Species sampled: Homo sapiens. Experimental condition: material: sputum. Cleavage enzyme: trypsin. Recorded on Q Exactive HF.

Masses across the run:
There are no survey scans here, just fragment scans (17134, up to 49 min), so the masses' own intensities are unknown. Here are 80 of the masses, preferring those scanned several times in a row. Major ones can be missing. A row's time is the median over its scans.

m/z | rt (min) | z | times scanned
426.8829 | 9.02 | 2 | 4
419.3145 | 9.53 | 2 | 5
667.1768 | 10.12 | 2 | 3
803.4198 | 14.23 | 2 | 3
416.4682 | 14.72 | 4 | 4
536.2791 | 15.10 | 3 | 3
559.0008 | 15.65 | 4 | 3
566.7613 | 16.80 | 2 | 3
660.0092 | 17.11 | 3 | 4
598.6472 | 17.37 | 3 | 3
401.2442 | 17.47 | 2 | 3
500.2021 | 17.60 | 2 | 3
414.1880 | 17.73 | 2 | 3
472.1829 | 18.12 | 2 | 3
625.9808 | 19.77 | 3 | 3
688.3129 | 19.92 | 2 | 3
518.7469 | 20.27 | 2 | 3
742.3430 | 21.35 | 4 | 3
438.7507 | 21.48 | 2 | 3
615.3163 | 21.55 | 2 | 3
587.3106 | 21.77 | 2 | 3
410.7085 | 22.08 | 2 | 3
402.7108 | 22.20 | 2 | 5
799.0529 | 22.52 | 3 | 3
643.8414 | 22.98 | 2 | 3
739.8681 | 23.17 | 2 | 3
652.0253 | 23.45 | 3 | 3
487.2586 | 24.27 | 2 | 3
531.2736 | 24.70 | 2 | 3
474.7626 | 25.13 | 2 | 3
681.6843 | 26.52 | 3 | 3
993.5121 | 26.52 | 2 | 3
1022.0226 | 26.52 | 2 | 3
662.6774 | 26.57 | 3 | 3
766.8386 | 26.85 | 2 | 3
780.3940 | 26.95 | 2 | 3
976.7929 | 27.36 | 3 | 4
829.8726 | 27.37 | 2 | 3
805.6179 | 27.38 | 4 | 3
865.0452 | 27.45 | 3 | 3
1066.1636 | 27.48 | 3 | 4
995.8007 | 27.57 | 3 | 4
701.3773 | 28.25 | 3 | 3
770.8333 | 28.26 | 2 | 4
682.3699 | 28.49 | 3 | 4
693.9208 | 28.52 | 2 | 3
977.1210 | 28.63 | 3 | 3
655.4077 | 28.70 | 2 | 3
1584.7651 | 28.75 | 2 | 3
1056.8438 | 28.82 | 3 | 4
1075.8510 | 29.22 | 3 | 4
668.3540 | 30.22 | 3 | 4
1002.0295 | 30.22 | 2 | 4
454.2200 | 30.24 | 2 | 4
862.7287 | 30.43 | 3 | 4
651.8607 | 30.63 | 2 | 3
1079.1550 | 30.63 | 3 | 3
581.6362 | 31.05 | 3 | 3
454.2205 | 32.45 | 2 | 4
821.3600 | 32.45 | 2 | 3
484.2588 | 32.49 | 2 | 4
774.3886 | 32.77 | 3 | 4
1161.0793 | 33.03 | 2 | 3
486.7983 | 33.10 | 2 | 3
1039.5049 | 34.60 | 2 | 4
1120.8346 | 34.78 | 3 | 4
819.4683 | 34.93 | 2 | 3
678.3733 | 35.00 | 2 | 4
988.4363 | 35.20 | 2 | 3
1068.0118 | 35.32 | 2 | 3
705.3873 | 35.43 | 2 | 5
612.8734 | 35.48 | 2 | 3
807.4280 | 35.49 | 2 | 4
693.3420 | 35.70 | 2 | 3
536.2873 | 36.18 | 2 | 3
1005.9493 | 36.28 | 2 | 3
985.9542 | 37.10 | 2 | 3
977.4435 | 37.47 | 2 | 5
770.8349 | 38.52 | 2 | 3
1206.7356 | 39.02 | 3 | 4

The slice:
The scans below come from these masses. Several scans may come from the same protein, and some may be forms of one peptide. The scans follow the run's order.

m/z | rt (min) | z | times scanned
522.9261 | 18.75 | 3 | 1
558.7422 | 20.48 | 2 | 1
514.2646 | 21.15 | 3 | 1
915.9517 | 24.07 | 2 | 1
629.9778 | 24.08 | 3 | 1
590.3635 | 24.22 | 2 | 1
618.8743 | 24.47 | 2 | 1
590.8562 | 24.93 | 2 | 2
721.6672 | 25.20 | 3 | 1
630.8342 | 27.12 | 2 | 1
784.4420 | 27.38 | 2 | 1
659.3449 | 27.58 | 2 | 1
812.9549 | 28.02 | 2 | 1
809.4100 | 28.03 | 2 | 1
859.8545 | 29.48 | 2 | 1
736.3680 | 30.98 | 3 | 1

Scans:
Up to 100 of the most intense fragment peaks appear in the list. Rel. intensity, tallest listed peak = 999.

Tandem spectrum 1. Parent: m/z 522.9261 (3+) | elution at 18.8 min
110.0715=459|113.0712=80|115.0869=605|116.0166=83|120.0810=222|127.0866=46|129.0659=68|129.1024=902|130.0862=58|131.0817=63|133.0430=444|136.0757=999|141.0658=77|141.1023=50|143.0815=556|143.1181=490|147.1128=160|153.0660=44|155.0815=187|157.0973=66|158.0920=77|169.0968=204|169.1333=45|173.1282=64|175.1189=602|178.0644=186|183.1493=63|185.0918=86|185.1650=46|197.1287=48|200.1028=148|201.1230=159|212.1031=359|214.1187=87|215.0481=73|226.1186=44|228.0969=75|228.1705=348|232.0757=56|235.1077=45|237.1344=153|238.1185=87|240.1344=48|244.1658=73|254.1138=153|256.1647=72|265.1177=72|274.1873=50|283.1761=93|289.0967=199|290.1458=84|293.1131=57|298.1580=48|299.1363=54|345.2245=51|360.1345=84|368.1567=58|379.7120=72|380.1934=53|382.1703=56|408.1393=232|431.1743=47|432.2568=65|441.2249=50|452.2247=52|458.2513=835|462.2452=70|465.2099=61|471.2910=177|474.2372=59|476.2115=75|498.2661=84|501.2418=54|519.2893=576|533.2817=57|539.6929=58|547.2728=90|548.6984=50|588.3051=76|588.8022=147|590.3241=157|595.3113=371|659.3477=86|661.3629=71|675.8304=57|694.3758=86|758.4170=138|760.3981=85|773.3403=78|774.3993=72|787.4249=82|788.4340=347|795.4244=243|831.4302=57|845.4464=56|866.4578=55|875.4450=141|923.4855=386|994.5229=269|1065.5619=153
Possible identities:
1. AAAC[+57.0215]QAAGATVHPWR	0.99
Source protein: IgGFc-binding protein (FCGBP, Q9Y6R7)
Explained peaks: Imm-H at 110.0715; a(2) at 115.0869; Imm-C(cam) at 133.0430; b(2) at 143.0815; y(1)-NH3 at 158.0920; y(1) at 175.1189; int. AAG at 200.1028; b(3) at 214.1187; y(4)++ at 298.1580; int. AC[+57.0215]Q at 360.1345; y(3)-NH3 at 441.2249; y(3) at 458.2513; y(8)++ at 462.2452; y(10)++ at 533.2817; y(11)-H2O++ at 588.3051; y(11)-NH3++ at 588.8022; y(4) at 595.3113; y(5) at 694.3758; y(6) at 795.4244; y(7) at 866.4578; y(8) at 923.4855; y(9) at 994.5229; y(10) at 1065.5619

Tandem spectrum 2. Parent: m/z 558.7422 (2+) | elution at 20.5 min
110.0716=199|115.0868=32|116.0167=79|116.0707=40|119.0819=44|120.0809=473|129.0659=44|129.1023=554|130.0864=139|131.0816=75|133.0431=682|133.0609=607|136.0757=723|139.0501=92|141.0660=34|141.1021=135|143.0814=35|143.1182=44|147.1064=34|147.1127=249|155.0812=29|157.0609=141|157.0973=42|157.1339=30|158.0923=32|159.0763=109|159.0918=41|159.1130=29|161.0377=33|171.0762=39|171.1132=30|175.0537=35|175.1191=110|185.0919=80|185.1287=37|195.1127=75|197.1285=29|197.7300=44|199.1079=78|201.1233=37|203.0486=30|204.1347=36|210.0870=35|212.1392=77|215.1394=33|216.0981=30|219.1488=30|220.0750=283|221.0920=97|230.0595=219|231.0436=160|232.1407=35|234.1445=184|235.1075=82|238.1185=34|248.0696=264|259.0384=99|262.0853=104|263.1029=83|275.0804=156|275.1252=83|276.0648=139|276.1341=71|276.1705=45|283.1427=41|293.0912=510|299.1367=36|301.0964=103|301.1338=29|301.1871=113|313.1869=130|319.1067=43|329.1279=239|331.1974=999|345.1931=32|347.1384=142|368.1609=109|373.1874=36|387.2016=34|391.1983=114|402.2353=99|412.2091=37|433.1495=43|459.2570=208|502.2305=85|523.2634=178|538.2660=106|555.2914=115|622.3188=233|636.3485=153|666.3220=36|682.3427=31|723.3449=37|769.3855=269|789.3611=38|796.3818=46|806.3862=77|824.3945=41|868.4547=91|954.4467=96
Possible identities:
1. KFDFQGTC[+57.0215]N	0.99
Source protein: IgGFc-binding protein (FCGBP, Q9Y6R7)
Explained peaks: Imm-F at 120.0809; Imm-C(cam) at 133.0431; y(1) at 133.0609; y(2)-H2O at 275.0804; y(2)-NH3 at 276.0648; b(2) at 276.1705; y(2) at 293.0912; b(3)-H2O at 373.1874; b(3) at 391.1983; y(4)-H2O at 433.1495; b(4) at 538.2660; b(5) at 666.3220; b(6) at 723.3449; b(7)-H2O at 806.3862; b(7) at 824.3945

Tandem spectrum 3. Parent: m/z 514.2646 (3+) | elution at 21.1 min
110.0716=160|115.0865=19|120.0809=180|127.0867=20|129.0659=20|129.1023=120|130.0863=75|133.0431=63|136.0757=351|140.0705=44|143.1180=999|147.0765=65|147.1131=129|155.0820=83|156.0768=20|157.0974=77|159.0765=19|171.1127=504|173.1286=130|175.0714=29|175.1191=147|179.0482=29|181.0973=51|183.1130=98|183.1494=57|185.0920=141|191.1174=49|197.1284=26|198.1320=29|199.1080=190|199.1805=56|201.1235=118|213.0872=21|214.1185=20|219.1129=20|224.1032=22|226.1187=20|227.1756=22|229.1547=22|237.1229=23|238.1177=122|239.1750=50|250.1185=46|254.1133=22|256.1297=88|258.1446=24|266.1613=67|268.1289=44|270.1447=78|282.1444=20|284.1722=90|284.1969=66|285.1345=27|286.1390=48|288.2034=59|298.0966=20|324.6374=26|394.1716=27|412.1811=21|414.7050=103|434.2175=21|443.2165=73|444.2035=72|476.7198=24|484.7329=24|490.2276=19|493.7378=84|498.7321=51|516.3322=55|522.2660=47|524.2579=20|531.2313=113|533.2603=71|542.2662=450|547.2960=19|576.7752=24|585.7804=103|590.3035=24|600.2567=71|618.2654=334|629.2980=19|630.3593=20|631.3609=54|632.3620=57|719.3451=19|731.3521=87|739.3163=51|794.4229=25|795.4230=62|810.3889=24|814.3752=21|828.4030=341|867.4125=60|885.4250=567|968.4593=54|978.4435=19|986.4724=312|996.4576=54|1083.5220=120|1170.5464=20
Possible identities:
1. GLLSSPTGPLSSC[+57.0215]HK	0.99
Source protein: IgGFc-binding protein (FCGBP, Q9Y6R7)
Explained peaks: Imm-H at 110.0716; int. GP-CO at 127.0867; y(1)-H2O at 129.1023; y(1)-NH3 at 130.0863; Imm-C(cam) at 133.0431; a(2) at 143.1180; int. SS-CO at 147.0765; y(1) at 147.1131; int. GP at 155.0820; int. SP-CO at 157.0974; int. TG at 159.0765; b(2) at 171.1127; int. LS-CO at 173.1286; int. SS at 175.0714; int. PT-H2O at 181.0973; int. LS-H2O at 183.1130; int. SP at 185.0920; int. PT at 199.1080; int. LL-CO at 199.1805; int. LS at 201.1235; int. LL at 227.1756; int. PTG-H2O at 238.1177; int. PTG at 256.1297; y(2)-H2O at 266.1613; int. SPT-H2O at 268.1289; y(2) at 284.1722; b(3) at 284.1969; int. SPT at 286.1390; int. C[+57.0215]H at 298.0966; y(7)++ at 414.7050; y(8)++ at 443.2165; y(3) at 444.2035; y(9)-H2O++ at 484.7329; y(9)++ at 493.7378; y(4) at 531.2313; y(10)-H2O++ at 533.2603; y(10)++ at 542.2662; y(11)-H2O++ at 576.7752; y(11)++ at 585.7804; y(5)-H2O at 600.2567; y(5) at 618.2654; y(12)++ at 629.2980; y(6) at 731.3521; y(7)-H2O at 810.3889; y(7) at 828.4030; y(8)-H2O at 867.4125; y(8) at 885.4250; y(9)-H2O at 968.4593; y(9) at 986.4724; y(10) at 1083.5220; y(11) at 1170.5464

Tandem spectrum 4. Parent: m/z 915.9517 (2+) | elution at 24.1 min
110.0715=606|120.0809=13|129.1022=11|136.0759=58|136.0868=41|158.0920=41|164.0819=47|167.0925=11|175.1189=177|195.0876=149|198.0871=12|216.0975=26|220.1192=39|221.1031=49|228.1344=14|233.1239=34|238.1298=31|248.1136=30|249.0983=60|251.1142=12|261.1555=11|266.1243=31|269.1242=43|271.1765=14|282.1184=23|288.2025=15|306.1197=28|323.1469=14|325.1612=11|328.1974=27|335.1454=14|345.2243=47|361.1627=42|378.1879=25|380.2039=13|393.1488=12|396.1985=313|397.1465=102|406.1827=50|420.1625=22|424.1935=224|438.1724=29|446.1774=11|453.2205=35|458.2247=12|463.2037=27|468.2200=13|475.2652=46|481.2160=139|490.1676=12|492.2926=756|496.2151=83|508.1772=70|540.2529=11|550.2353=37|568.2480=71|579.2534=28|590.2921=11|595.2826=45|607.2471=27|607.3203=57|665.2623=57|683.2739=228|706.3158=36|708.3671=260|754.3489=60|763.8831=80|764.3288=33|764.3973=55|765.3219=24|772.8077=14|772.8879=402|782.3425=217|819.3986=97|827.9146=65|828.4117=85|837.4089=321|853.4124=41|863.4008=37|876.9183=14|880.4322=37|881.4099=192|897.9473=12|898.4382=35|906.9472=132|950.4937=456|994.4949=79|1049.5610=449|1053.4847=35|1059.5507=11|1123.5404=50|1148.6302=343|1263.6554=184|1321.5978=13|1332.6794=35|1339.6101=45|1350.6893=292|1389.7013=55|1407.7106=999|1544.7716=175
Possible identities:
1. ASQHGSDVVIETDFGLR	0.99
Source protein: IgGFc-binding protein (FCGBP, Q9Y6R7)
Explained peaks: Imm-H at 110.0715; Imm-F at 120.0809; y(1)-NH3 at 158.0920; int. HG-CO at 167.0925; y(1) at 175.1189; int. HG at 195.0876; int. SQ-H2O at 198.0871; int. SQ at 216.0975; int. QH-CO at 238.1298; int. QH at 266.1243; b(3)-H2O at 269.1242; y(2)-NH3 at 271.1765; int. HGS at 282.1184; y(2) at 288.2025; int. QHG at 323.1469; y(3)-NH3 at 328.1974; y(3) at 345.2243; a(4) at 396.1985; int. HGSD at 397.1465; b(4)-H2O at 406.1827; b(4) at 424.1935; a(5) at 453.2205; b(5)-H2O at 463.2037; y(4)-NH3 at 475.2652; b(5) at 481.2160; y(4) at 492.2926; a(6) at 540.2529; b(6)-H2O at 550.2353; b(6) at 568.2480; y(5)-NH3 at 590.2921; y(5) at 607.3203; b(7)-H2O at 665.2623; b(7) at 683.2739; y(6) at 708.3671; a(8) at 754.3489; y(14)-H2O++ at 763.8831; b(8)-H2O at 764.3288; b(8)-NH3 at 765.3219; y(14)++ at 772.8879; b(8) at 782.3425; y(7)-H2O at 819.3986; y(15)-H2O++ at 827.9146; y(15)-NH3++ at 828.4117; y(7) at 837.4089; a(9) at 853.4124; b(9)-H2O at 863.4008; y(16)++ at 880.4322; b(9) at 881.4099; precursor-H2O++ at 906.9472; y(8) at 950.4937; b(10) at 994.4949; y(9) at 1049.5610; b(11) at 1123.5404; y(10) at 1148.6302; y(11) at 1263.6554; b(13)-H2O at 1321.5978; y(12)-H2O at 1332.6794; b(13) at 1339.6101; y(12) at 1350.6893; y(13)-H2O at 1389.7013; y(13) at 1407.7106; y(14) at 1544.7716

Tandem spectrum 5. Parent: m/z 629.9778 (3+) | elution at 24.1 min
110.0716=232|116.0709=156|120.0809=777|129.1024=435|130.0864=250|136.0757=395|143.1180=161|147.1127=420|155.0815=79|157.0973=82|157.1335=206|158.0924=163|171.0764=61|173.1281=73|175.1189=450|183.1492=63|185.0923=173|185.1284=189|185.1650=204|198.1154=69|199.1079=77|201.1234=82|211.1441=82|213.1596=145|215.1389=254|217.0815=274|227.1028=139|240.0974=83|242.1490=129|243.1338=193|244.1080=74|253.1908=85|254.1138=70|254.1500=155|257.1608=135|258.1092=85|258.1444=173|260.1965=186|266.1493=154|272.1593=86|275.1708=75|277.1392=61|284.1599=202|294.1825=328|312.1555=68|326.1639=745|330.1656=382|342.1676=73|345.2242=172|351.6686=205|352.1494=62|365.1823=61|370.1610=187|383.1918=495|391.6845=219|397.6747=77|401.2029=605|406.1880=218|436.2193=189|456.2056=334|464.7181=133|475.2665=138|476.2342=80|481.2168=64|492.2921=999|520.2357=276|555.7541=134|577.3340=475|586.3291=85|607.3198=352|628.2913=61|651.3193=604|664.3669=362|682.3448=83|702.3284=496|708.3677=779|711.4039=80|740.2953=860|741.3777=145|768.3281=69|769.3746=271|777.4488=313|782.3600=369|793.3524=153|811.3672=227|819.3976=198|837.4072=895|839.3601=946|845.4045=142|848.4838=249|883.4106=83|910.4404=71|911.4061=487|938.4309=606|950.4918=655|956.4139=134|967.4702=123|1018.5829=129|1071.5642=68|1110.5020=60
Possible identities:
1. [+57.0215]-ASQHGSDVVIETDFGLR	0.45
2. ASQH[+57.0215]GSDVVIETDFGLR	0.20
3. other	0.35
Too few site-determining ions to place the modification firmly.
Source protein: IgGFc-binding protein (FCGBP, Q9Y6R7), if the peptide is right
Explained peaks (first sequence): Imm-H at 110.0716; Imm-F at 120.0809; y(1)-NH3 at 158.0924; y(1) at 175.1189; y(3) at 345.2242; int. SDVV at 401.2029; y(4)-NH3 at 475.2665; b(4) at 481.2168; y(4) at 492.2921; y(5) at 607.3198; y(6) at 708.3677; b(7) at 740.2953; a(8) at 811.3672; y(7)-H2O at 819.3976; y(7) at 837.4072; b(8) at 839.3601; a(9) at 910.4404; b(9) at 938.4309; y(8) at 950.4918

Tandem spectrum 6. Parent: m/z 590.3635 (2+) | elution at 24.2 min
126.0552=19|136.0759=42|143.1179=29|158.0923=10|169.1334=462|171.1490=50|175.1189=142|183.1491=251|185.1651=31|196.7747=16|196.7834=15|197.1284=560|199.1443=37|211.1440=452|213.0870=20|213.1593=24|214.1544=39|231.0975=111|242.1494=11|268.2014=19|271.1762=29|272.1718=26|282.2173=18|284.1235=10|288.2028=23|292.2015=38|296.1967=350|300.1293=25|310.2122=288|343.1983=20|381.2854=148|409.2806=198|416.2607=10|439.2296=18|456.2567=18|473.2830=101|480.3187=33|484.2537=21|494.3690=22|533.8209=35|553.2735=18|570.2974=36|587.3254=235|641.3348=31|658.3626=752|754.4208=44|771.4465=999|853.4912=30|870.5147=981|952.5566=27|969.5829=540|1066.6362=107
Possible identities:
1. LPVVLANGQIR	0.99
Source protein: IgGFc-binding protein (FCGBP, Q9Y6R7)
Explained peaks: y(1)-NH3 at 158.0923; int. PV-CO at 169.1334; int. VV-CO at 171.1490; y(1) at 175.1189; a(2) at 183.1491; int. VL-CO at 185.1651; int. PV at 197.1284; int. VV at 199.1443; b(2) at 211.1440; int. VL at 213.1593; int. QI-CO at 214.1544; int. QI at 242.1494; y(2)-NH3 at 271.1762; a(3) at 282.2173; y(2) at 288.2028; b(3)-H2O at 292.2015; int. PVV at 296.1967; int. NGQ at 300.1293; b(3) at 310.2122; a(4) at 381.2854; b(4) at 409.2806; y(3) at 416.2607; y(4)-NH3 at 456.2567; y(4) at 473.2830; int. PVVLA at 480.3187; y(10)++ at 533.8209; y(5)-NH3 at 570.2974; y(5) at 587.3254; y(6)-NH3 at 641.3348; y(6) at 658.3626; y(7)-NH3 at 754.4208; y(7) at 771.4465; y(8)-NH3 at 853.4912; y(8) at 870.5147; y(9)-NH3 at 952.5566; y(9) at 969.5829; y(10) at 1066.6362

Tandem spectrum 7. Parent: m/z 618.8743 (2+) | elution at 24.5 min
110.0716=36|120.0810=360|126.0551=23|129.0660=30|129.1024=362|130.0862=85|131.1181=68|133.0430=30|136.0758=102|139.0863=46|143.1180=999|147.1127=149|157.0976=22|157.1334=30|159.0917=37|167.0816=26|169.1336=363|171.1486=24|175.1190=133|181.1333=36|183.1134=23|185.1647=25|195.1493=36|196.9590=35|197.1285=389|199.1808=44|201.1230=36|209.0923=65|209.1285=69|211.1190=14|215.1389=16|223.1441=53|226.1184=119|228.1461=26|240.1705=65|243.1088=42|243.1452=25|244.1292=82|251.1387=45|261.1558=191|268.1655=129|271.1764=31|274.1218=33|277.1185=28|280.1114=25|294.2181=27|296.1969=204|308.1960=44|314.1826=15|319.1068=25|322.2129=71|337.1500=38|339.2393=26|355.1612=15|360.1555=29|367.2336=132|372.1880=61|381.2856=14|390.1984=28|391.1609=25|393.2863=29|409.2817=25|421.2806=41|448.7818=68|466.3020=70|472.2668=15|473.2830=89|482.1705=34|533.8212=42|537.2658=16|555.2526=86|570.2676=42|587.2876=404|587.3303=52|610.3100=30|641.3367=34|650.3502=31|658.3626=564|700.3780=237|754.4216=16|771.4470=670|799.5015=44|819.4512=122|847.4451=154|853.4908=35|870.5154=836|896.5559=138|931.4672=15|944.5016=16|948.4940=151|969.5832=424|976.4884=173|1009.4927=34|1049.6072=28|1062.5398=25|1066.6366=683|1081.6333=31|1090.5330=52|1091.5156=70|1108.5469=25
Against scan 6, this peptide measures about 57.02 Da heavier. Recurring here: that scan's y(4), y(5), y(6), y(7), y(8), y(9), y(10) and y(10)++. Moved by the same mass: that scan's b(2) to 268.1655, b(3) to 367.2336, b(4) to 466.3020.
Possible identities:
1. [+57.0215]-LPVVLANGQIR	0.80
2. other	0.20
Source protein: IgGFc-binding protein (FCGBP, Q9Y6R7), if the peptide is right
Explained peaks: a(1) at 143.1180; int. PV-CO at 169.1336; y(1) at 175.1190; int. PV at 197.1285; a(2) at 240.1705; int. ANG at 243.1088; b(2) at 268.1655; y(2)-NH3 at 271.1764; int. PVV at 296.1969; a(3) at 339.2393; b(3) at 367.2336; int. PVVL at 409.2817; b(4) at 466.3020; y(4) at 473.2830; y(10)++ at 533.8212; y(5) at 587.3303; y(6)-NH3 at 641.3367; y(6) at 658.3626; y(7)-NH3 at 754.4216; y(7) at 771.4470; y(8)-NH3 at 853.4908; y(8) at 870.5154; y(9) at 969.5832; y(10)-NH3 at 1049.6072; y(10) at 1066.6366

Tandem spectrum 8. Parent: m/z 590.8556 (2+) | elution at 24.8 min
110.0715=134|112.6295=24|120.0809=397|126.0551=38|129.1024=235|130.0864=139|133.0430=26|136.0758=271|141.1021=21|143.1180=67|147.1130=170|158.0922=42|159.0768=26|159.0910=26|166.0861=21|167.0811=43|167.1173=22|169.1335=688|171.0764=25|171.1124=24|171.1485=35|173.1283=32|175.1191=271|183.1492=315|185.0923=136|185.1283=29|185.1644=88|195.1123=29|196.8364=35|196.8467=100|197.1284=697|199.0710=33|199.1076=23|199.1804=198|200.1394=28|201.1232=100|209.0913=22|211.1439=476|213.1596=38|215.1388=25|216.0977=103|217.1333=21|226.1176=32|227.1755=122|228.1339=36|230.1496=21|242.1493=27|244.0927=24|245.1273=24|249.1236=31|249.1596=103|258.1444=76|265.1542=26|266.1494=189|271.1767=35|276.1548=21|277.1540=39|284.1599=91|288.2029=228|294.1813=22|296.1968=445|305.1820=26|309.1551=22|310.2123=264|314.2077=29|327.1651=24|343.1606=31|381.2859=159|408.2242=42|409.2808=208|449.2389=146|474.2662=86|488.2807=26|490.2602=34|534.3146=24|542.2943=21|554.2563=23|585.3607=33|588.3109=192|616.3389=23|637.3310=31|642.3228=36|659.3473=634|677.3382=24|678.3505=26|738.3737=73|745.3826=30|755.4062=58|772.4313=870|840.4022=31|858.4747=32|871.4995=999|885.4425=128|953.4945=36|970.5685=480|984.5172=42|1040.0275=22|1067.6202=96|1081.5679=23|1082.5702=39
Relative to scan 6, the neutral mass is about 0.98 Da heavier. The peaks in common include that scan's b(2), b(3), b(4), y(1) and y(2). Moved by the same mass: scan 6's y(4) to 474.2662, y(5) to 588.3109, y(6) to 659.3473, y(7) to 772.4313, y(8) to 871.4995.
Possible identities:
1. LPVVLANGQ[+0.9840]IR	0.95
Source protein: IgGFc-binding protein (FCGBP, Q9Y6R7)
Explained peaks: y(1)-NH3 at 158.0922; int. PV-CO at 169.1335; y(1) at 175.1191; a(2) at 183.1492; int. LA at 185.1283; int. VL-CO at 185.1644; int. PV at 197.1284; b(2) at 211.1439; int. VL at 213.1596; y(2)-NH3 at 271.1767; y(2) at 288.2029; int. PVV at 296.1968; b(3) at 310.2123; a(4) at 381.2859; b(4) at 409.2808; y(4) at 474.2662; y(10)++ at 534.3146; y(5) at 588.3109; y(6)-NH3 at 642.3228; y(6) at 659.3473; y(7)-NH3 at 755.4062; y(7) at 772.4313; y(8) at 871.4995; y(9) at 970.5685; y(10) at 1067.6202

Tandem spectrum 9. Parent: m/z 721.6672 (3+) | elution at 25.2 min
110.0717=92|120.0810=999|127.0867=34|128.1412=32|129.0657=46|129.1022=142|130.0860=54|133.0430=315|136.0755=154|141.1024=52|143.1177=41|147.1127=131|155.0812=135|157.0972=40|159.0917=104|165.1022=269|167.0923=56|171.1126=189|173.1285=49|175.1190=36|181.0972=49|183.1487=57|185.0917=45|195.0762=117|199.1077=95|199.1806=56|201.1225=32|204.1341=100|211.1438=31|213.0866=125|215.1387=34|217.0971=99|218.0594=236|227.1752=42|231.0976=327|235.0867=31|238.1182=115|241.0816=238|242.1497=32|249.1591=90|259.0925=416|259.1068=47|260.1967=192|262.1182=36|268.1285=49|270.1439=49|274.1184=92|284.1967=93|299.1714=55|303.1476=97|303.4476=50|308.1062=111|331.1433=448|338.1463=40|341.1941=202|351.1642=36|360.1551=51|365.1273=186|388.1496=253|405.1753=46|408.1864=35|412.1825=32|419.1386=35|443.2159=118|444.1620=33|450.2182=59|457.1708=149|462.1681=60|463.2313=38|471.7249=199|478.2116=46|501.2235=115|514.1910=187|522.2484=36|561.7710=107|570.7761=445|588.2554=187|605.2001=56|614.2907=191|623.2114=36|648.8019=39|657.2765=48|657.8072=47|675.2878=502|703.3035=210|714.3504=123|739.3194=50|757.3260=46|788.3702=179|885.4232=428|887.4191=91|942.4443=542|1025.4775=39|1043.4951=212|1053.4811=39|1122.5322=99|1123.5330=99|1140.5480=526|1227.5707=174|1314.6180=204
Possible identities:
1. EEFC[+57.0215]GLLSSPTGPLSSC[+57.0215]H[+57.0215]K	0.75
2. other	0.25
Source protein: IgGFc-binding protein (FCGBP, Q9Y6R7), if the peptide is right
Explained peaks: Imm-H at 110.0717; Imm-F at 120.0810; int. GP-CO at 127.0867; y(1)-H2O at 129.1022; y(1)-NH3 at 130.0860; Imm-C(cam) at 133.0430; int. GL-CO at 143.1177; y(1) at 147.1127; int. GP at 155.0812; int. SP-CO at 157.0972; int. GL at 171.1126; int. LS-CO at 173.1285; int. PT-H2O at 181.0972; int. PL-CO at 183.1487; int. SP at 185.0917; int. PT at 199.1077; int. LL-CO at 199.1806; int. LS at 201.1225; int. PL at 211.1438; int. C[+57.0215]G at 218.0594; int. LL at 227.1752; a(2) at 231.0976; b(2)-H2O at 241.0816; b(2) at 259.0925; int. GLL at 284.1967; int. FC[+57.0215] at 308.1062; int. C[+57.0215]GL at 331.1433; y(5)++ at 338.1463; y(2) at 341.1941; int. FC[+57.0215]G at 365.1273; b(3)-H2O at 388.1496; y(7)++ at 443.2159; y(8)++ at 471.7249; int. FC[+57.0215]GL at 478.2116; y(3) at 501.2235; y(9)++ at 522.2484; y(10)-H2O++ at 561.7710; y(10)++ at 570.7761; y(4) at 588.2554; b(5)-H2O at 605.2001; y(11)++ at 614.2907; b(5) at 623.2114; y(12)-H2O++ at 648.8019; y(5)-H2O at 657.2765; y(12)++ at 657.8072; y(5) at 675.2878; y(13)++ at 714.3504; int. PLSSC[+57.0215]H[+57.0215] at 739.3194; y(6) at 788.3702; y(7) at 885.4232; y(8) at 942.4443; y(9)-H2O at 1025.4775; y(9) at 1043.4951; y(10)-H2O at 1122.5322; y(10)-H2O isotope at 1123.5330; y(10) at 1140.5480; y(11) at 1227.5707; y(12) at 1314.6180

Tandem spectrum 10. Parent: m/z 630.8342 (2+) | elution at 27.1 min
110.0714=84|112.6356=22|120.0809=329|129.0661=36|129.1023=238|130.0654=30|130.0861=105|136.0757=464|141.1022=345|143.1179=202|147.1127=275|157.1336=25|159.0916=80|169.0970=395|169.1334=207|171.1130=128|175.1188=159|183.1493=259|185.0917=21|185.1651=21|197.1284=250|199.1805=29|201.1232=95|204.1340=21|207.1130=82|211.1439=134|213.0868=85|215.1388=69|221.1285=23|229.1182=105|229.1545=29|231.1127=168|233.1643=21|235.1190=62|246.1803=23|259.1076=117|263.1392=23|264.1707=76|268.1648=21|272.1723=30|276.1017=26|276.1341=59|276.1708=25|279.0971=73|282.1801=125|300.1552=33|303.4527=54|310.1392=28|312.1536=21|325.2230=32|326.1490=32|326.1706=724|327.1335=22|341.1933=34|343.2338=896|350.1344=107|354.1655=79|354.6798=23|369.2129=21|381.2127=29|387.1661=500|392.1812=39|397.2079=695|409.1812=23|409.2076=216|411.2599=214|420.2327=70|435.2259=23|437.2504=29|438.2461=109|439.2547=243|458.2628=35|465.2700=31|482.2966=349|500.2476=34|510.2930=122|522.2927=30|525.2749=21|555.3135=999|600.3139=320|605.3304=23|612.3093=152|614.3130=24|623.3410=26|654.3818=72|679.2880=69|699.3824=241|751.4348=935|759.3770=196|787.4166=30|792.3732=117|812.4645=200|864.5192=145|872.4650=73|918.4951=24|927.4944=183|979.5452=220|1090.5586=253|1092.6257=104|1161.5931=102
Possible identities:
1. VAYDLVYYVR	0.99
Source protein: IgGFc-binding protein (FCGBP, Q9Y6R7)
Explained peaks: Imm-Y at 136.0757; a(2) at 143.1179; b(2) at 171.1130; y(1) at 175.1188; y(3) at 437.2504; y(4) at 600.3139; y(5) at 699.3824; y(6) at 812.4645; y(7) at 927.4944; y(8) at 1090.5586; y(9) at 1161.5931

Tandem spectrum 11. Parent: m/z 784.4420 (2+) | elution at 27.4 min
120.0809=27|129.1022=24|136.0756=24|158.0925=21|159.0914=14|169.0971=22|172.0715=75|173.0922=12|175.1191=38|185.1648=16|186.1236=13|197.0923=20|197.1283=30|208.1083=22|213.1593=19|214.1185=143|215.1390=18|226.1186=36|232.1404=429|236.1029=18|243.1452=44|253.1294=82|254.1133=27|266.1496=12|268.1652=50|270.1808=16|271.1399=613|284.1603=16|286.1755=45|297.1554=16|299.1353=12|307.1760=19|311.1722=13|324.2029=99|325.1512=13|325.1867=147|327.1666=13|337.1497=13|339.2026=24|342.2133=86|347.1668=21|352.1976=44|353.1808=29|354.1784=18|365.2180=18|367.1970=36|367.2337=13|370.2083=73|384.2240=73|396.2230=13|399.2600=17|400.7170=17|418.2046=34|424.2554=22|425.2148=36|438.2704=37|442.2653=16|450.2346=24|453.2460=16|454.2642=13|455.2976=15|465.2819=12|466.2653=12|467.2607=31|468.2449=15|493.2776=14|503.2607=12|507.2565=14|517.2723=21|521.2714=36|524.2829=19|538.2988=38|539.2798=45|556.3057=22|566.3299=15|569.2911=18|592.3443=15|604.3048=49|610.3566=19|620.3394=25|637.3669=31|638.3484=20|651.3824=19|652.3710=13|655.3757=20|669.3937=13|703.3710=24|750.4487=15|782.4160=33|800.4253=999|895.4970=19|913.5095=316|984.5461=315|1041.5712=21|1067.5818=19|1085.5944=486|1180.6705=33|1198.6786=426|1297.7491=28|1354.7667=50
Possible identities:
1. VNGVLTALPVSVADGR	0.99
Source protein: IgGFc-binding protein (FCGBP, Q9Y6R7)
Explained peaks: y(1)-NH3 at 158.0925; int. NG at 172.0715; int. TA at 173.0922; y(1) at 175.1191; int. VL-CO at 185.1648; a(2) at 186.1236; b(2)-NH3 at 197.0923; int. PV at 197.1283; int. VL at 213.1593; b(2) at 214.1185; int. LT at 215.1390; y(2) at 232.1404; a(3) at 243.1452; b(3)-H2O at 253.1294; b(3)-NH3 at 254.1133; int. PVS-H2O at 266.1496; int. LTA-H2O at 268.1652; int. GVL at 270.1808; b(3) at 271.1399; int. PVS at 284.1603; int. LTA at 286.1755; a(4) at 342.2133; y(3) at 347.1668; b(4)-H2O at 352.1976; b(4)-NH3 at 353.1808; b(4) at 370.2083; int. NGVL at 384.2240; int. LTAL at 399.2600; y(8)++ at 400.7170; y(4) at 418.2046; int. PVSVA at 454.2642; b(5)-H2O at 465.2819; b(5)-NH3 at 466.2653; y(5) at 517.2723; b(6)-H2O at 566.3299; int. PVSVAD at 569.2911; y(6) at 604.3048; b(7)-H2O at 637.3669; b(7)-NH3 at 638.3484; b(7) at 655.3757; y(7) at 703.3710; b(8)-H2O at 750.4487; y(8)-H2O at 782.4160; y(8) at 800.4253; y(9)-H2O at 895.4970; y(9) at 913.5095; y(10) at 984.5461; y(11)-H2O at 1067.5818; y(11) at 1085.5944; y(12)-H2O at 1180.6705; y(12) at 1198.6786; y(13) at 1297.7491; y(14) at 1354.7667

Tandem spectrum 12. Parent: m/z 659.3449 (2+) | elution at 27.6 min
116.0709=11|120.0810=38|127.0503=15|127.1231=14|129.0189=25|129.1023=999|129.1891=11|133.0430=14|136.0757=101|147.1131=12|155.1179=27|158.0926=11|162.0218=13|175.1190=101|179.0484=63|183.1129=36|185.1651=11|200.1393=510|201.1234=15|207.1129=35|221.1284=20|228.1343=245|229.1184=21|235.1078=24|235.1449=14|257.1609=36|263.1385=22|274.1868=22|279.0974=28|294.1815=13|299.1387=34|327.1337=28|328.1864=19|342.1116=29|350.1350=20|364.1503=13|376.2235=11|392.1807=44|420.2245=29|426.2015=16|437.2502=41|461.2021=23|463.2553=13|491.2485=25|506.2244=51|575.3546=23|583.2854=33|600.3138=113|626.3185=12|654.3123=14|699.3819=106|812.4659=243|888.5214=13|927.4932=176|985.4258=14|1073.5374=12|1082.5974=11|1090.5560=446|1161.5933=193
Relative to scan 10, the neutral mass is about 57.02 Da heavier. Recurring here: scan 10's y(1), y(3), y(4), y(5), y(6), y(7), y(8) and y(9). Moved by the same mass: scan 10's b(2) to 228.1343.
Possible identities:
1. [+57.0215]-VAYDLVYYVR	0.85
2. other	0.15
Source protein: IgGFc-binding protein (FCGBP, Q9Y6R7)
Explained peaks: a(1) at 129.1023; Imm-Y at 136.0757; y(1)-NH3 at 158.0926; y(1) at 175.1190; a(2) at 200.1393; int. DL-CO at 201.1234; int. AY-CO at 207.1129; b(2) at 228.1343; int. DL at 229.1184; int. AY at 235.1078; int. VY-CO at 235.1449; y(2)-NH3 at 257.1609; int. VY at 263.1385; y(2) at 274.1868; int. YD at 279.0974; int. YY-CO at 299.1387; int. YY at 327.1337; int. DLV at 328.1864; int. AYD at 350.1350; int. LVY at 376.2235; int. YDL at 392.1807; y(3)-NH3 at 420.2245; int. VYY at 426.2015; y(3) at 437.2502; int. YDLV at 491.2485; b(4) at 506.2244; y(4)-NH3 at 583.2854; y(4) at 600.3138; y(5) at 699.3819; y(6) at 812.4659; y(7) at 927.4932; y(8)-NH3 at 1073.5374; y(8) at 1090.5560; y(9) at 1161.5933

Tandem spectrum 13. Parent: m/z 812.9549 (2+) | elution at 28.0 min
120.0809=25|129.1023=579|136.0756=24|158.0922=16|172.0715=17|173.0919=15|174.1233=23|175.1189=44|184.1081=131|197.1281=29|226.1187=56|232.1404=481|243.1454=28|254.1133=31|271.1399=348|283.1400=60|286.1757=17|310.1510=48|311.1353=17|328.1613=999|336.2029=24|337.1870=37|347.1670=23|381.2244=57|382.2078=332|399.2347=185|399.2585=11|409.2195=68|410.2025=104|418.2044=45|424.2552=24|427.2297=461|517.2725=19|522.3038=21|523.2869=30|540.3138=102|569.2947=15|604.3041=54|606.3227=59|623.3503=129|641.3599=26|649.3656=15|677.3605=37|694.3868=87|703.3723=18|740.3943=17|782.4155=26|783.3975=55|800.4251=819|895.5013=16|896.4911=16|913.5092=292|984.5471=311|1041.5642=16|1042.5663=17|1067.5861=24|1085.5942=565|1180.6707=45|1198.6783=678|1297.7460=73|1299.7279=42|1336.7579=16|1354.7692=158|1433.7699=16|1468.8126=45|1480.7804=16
Relative to scan 11, the neutral mass is about 57.03 Da heavier. Recurring here: that scan's y(7), y(8), y(9), y(10), y(11), y(12), y(13) and y(14). Shifted by that mass: that scan's b(2) to 271.1399, b(3) to 328.1613, b(4) to 427.2297.
Possible identities:
1. [+57.0215]-VNGVLTALPVSVADGR	0.55
2. other	0.45
Source protein: IgGFc-binding protein (FCGBP, Q9Y6R7), if the peptide is right
Explained peaks: a(1) at 129.1023; y(1)-NH3 at 158.0922; int. NG at 172.0715; int. TA at 173.0919; y(1) at 175.1189; int. PV at 197.1281; y(2) at 232.1404; a(2) at 243.1454; b(2)-NH3 at 254.1133; b(2) at 271.1399; int. LTA at 286.1757; b(3)-H2O at 310.1510; b(3)-NH3 at 311.1353; b(3) at 328.1613; y(3) at 347.1670; a(4) at 399.2347; int. LTAL at 399.2585; b(4)-H2O at 409.2195; b(4)-NH3 at 410.2025; y(4) at 418.2044; b(4) at 427.2297; y(5) at 517.2725; b(5)-H2O at 522.3038; b(5)-NH3 at 523.2869; b(5) at 540.3138; int. PVSVAD at 569.2947; y(6) at 604.3041; b(6)-H2O at 623.3503; b(6) at 641.3599; b(7)-H2O at 694.3868; y(7) at 703.3723; y(8)-H2O at 782.4155; y(8)-NH3 at 783.3975; y(8) at 800.4251; y(9)-H2O at 895.5013; y(9)-NH3 at 896.4911; y(9) at 913.5092; y(10) at 984.5471; y(11)-H2O at 1067.5861; y(11) at 1085.5942; y(12)-H2O at 1180.6707; y(12) at 1198.6783; y(13) at 1297.7460; y(14)-H2O at 1336.7579; y(14) at 1354.7692; b(15)-NH3 at 1433.7699; y(15) at 1468.8126

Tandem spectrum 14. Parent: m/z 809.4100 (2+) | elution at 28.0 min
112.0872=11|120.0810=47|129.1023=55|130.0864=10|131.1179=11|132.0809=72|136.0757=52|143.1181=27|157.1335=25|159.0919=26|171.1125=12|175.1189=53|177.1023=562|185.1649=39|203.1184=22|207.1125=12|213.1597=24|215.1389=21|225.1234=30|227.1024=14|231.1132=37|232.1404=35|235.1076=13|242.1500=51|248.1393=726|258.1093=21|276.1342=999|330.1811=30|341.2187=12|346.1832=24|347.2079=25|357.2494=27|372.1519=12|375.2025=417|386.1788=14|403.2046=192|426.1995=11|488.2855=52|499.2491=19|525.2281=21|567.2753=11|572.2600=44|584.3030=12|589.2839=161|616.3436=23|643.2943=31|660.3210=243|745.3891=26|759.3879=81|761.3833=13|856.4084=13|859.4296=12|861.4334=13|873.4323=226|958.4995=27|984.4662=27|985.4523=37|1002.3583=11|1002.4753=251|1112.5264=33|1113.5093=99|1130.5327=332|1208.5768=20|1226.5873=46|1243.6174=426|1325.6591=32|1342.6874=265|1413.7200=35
Possible identities:
1. [+57.0215]-FAVLQENVAWGNGR	0.90
Source protein: IgGFc-binding protein (FCGBP, Q9Y6R7)
Explained peaks: Imm-R-NH3 at 112.0872; Imm-F at 120.0810; int. AV-CO at 143.1181; Imm-W at 159.0919; int. AV at 171.1125; y(1) at 175.1189; a(1) at 177.1023; int. VL-CO at 185.1649; int. VL at 213.1597; y(2) at 232.1404; int. LQ at 242.1500; a(2) at 248.1393; int. QE at 258.1093; b(2) at 276.1342; int. VLQ at 341.2187; y(3) at 346.1832; a(3) at 347.2079; int. QEN at 372.1519; b(3) at 375.2025; y(4)-NH3 at 386.1788; y(4) at 403.2046; b(4) at 488.2855; y(5)-NH3 at 572.2600; y(5) at 589.2839; b(5) at 616.3436; y(6)-NH3 at 643.2943; y(6) at 660.3210; b(6) at 745.3891; y(7) at 759.3879; y(8)-NH3 at 856.4084; b(7) at 859.4296; y(8) at 873.4323; b(8) at 958.4995; y(9)-H2O at 984.4662; y(9)-NH3 at 985.4523; y(9) at 1002.4753; y(10)-H2O at 1112.5264; y(10)-NH3 at 1113.5093; y(10) at 1130.5327; y(11)-NH3 at 1226.5873; y(11) at 1243.6174; y(12)-NH3 at 1325.6591; y(12) at 1342.6874; y(13) at 1413.7200

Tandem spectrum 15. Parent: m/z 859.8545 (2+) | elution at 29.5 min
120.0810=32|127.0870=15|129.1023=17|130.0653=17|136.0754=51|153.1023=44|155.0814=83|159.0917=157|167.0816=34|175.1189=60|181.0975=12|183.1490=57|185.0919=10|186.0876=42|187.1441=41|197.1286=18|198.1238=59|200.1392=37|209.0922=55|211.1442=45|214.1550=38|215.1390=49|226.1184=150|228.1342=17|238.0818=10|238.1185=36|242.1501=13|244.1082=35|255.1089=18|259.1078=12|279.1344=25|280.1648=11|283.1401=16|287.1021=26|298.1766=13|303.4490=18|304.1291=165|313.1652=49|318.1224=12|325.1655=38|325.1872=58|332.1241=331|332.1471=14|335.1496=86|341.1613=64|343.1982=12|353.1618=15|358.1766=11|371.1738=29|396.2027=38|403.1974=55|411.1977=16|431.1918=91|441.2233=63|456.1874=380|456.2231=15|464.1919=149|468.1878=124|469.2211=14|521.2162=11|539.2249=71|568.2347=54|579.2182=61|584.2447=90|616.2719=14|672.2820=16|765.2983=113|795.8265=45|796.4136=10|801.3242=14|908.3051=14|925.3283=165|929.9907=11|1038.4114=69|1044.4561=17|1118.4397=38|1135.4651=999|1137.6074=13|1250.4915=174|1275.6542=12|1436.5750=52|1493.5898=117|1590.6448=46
Possible identities:
1. [+57.0215]-APGWDPLC[+57.0215]WDEC[+57.0215]R	0.85
2. other	0.15
Source protein: IgGFc-binding protein (FCGBP, Q9Y6R7)
Explained peaks: int. PG-CO at 127.0870; int. PG at 155.0814; Imm-W at 159.0917; y(1) at 175.1189; int. PL-CO at 183.1490; a(2) at 198.1238; int. PL at 211.1442; b(2) at 226.1184; int. GW at 244.1082; b(3) at 283.1401; y(2)-NH3 at 318.1224; y(2) at 335.1496; int. PGW at 341.1613; int. PLC[+57.0215] at 371.1738; a(4) at 441.2233; int. PGWD at 456.1874; y(3) at 464.1919; b(4) at 469.2211; y(8)++ at 568.2347; y(4) at 579.2182; b(5) at 584.2447; int. PLC[+57.0215]WD at 672.2820; y(5) at 765.2983; y(12)++ at 795.8265; int. PLC[+57.0215]WDE at 801.3242; y(6)-NH3 at 908.3051; y(6) at 925.3283; y(7) at 1038.4114; y(8)-NH3 at 1118.4397; y(8) at 1135.4651; y(9) at 1250.4915; y(10) at 1436.5750; y(11) at 1493.5898; y(12) at 1590.6448

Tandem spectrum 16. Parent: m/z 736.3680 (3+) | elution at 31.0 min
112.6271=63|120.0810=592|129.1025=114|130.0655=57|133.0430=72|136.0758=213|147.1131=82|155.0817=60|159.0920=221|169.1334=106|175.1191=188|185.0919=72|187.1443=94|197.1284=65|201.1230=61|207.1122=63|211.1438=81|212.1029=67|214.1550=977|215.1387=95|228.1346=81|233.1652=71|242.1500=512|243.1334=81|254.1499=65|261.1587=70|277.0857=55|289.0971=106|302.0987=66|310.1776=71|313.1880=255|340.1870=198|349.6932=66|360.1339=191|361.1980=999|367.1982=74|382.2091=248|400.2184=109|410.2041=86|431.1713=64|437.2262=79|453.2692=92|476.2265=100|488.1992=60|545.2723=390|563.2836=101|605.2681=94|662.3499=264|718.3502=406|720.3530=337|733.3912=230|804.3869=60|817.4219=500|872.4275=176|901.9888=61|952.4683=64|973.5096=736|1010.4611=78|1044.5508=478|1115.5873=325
Possible identities:
1. [+57.0215]-ALASYVAAC[+57.0215]QAAGVVIEDWR	0.75
2. other	0.25
Source protein: IgGFc-binding protein (FCGBP, Q9Y6R7), if the peptide is right
Explained peaks: Imm-C(cam) at 133.0430; Imm-Y at 136.0758; Imm-W at 159.0920; y(1) at 175.1191; a(2) at 214.1550; int. IE-CO at 215.1387; int. AGV at 228.1346; b(2) at 242.1500; int. IE at 243.1334; int. C[+57.0215]Q at 289.0971; b(3) at 313.1880; int. AC[+57.0215]Q at 360.1339; y(2) at 361.1980; b(4)-H2O at 382.2091; b(4) at 400.2184; int. AAC[+57.0215]Q at 431.1713; y(3) at 476.2265; b(5)-H2O at 545.2723; b(5) at 563.2836; y(4) at 605.2681; b(6) at 662.3499; y(5) at 718.3502; b(7) at 733.3912; y(6) at 817.4219; y(8) at 973.5096; y(9) at 1044.5508; y(10) at 1115.5873

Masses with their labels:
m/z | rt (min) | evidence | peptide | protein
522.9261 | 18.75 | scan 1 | AAAC[+57.0215]QAAGATVHPWR | FCGBP
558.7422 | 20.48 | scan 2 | KFDFQGTC[+57.0215]N | FCGBP
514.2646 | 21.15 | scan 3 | GLLSSPTGPLSSC[+57.0215]HK | FCGBP
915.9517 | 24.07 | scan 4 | ASQHGSDVVIETDFGLR | FCGBP
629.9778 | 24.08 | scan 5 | [+57.0215]-ASQHGSDVVIETDFGLR (only a guess) | FCGBP, if the peptide is right
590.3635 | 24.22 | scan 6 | LPVVLANGQIR | FCGBP
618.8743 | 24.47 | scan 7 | [+57.0215]-LPVVLANGQIR (uncertain) | FCGBP, if the peptide is right
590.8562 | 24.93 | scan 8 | LPVVLANGQ[+0.9840]IR | FCGBP
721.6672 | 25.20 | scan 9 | EEFC[+57.0215]GLLSSPTGPLSSC[+57.0215]H[+57.0215]K (uncertain) | FCGBP, if the peptide is right
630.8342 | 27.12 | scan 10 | VAYDLVYYVR | FCGBP
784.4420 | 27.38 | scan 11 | VNGVLTALPVSVADGR | FCGBP
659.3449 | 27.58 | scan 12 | [+57.0215]-VAYDLVYYVR | FCGBP
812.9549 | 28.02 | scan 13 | [+57.0215]-VNGVLTALPVSVADGR (uncertain) | FCGBP, if the peptide is right
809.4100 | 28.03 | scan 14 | [+57.0215]-FAVLQENVAWGNGR | FCGBP
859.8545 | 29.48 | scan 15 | [+57.0215]-APGWDPLC[+57.0215]WDEC[+57.0215]R | FCGBP
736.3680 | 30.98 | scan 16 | [+57.0215]-ALASYVAAC[+57.0215]QAAGVVIEDWR (uncertain) | FCGBP, if the peptide is right

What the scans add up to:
- Scans 1, 2, 3, 4, 6, 8, 10, 11, 12, 14 and 15: 9 peptides of IgGFc-binding protein (FCGBP, Q9Y6R7). These scans cover residues 1113-1127, 1291-1304, 1338-1375, 1462-1476, 1688-1696, 1756-1771 and 1846-1858 of its 5405 residues. Scans 5, 7, 9, 13 and 16 may belong here too.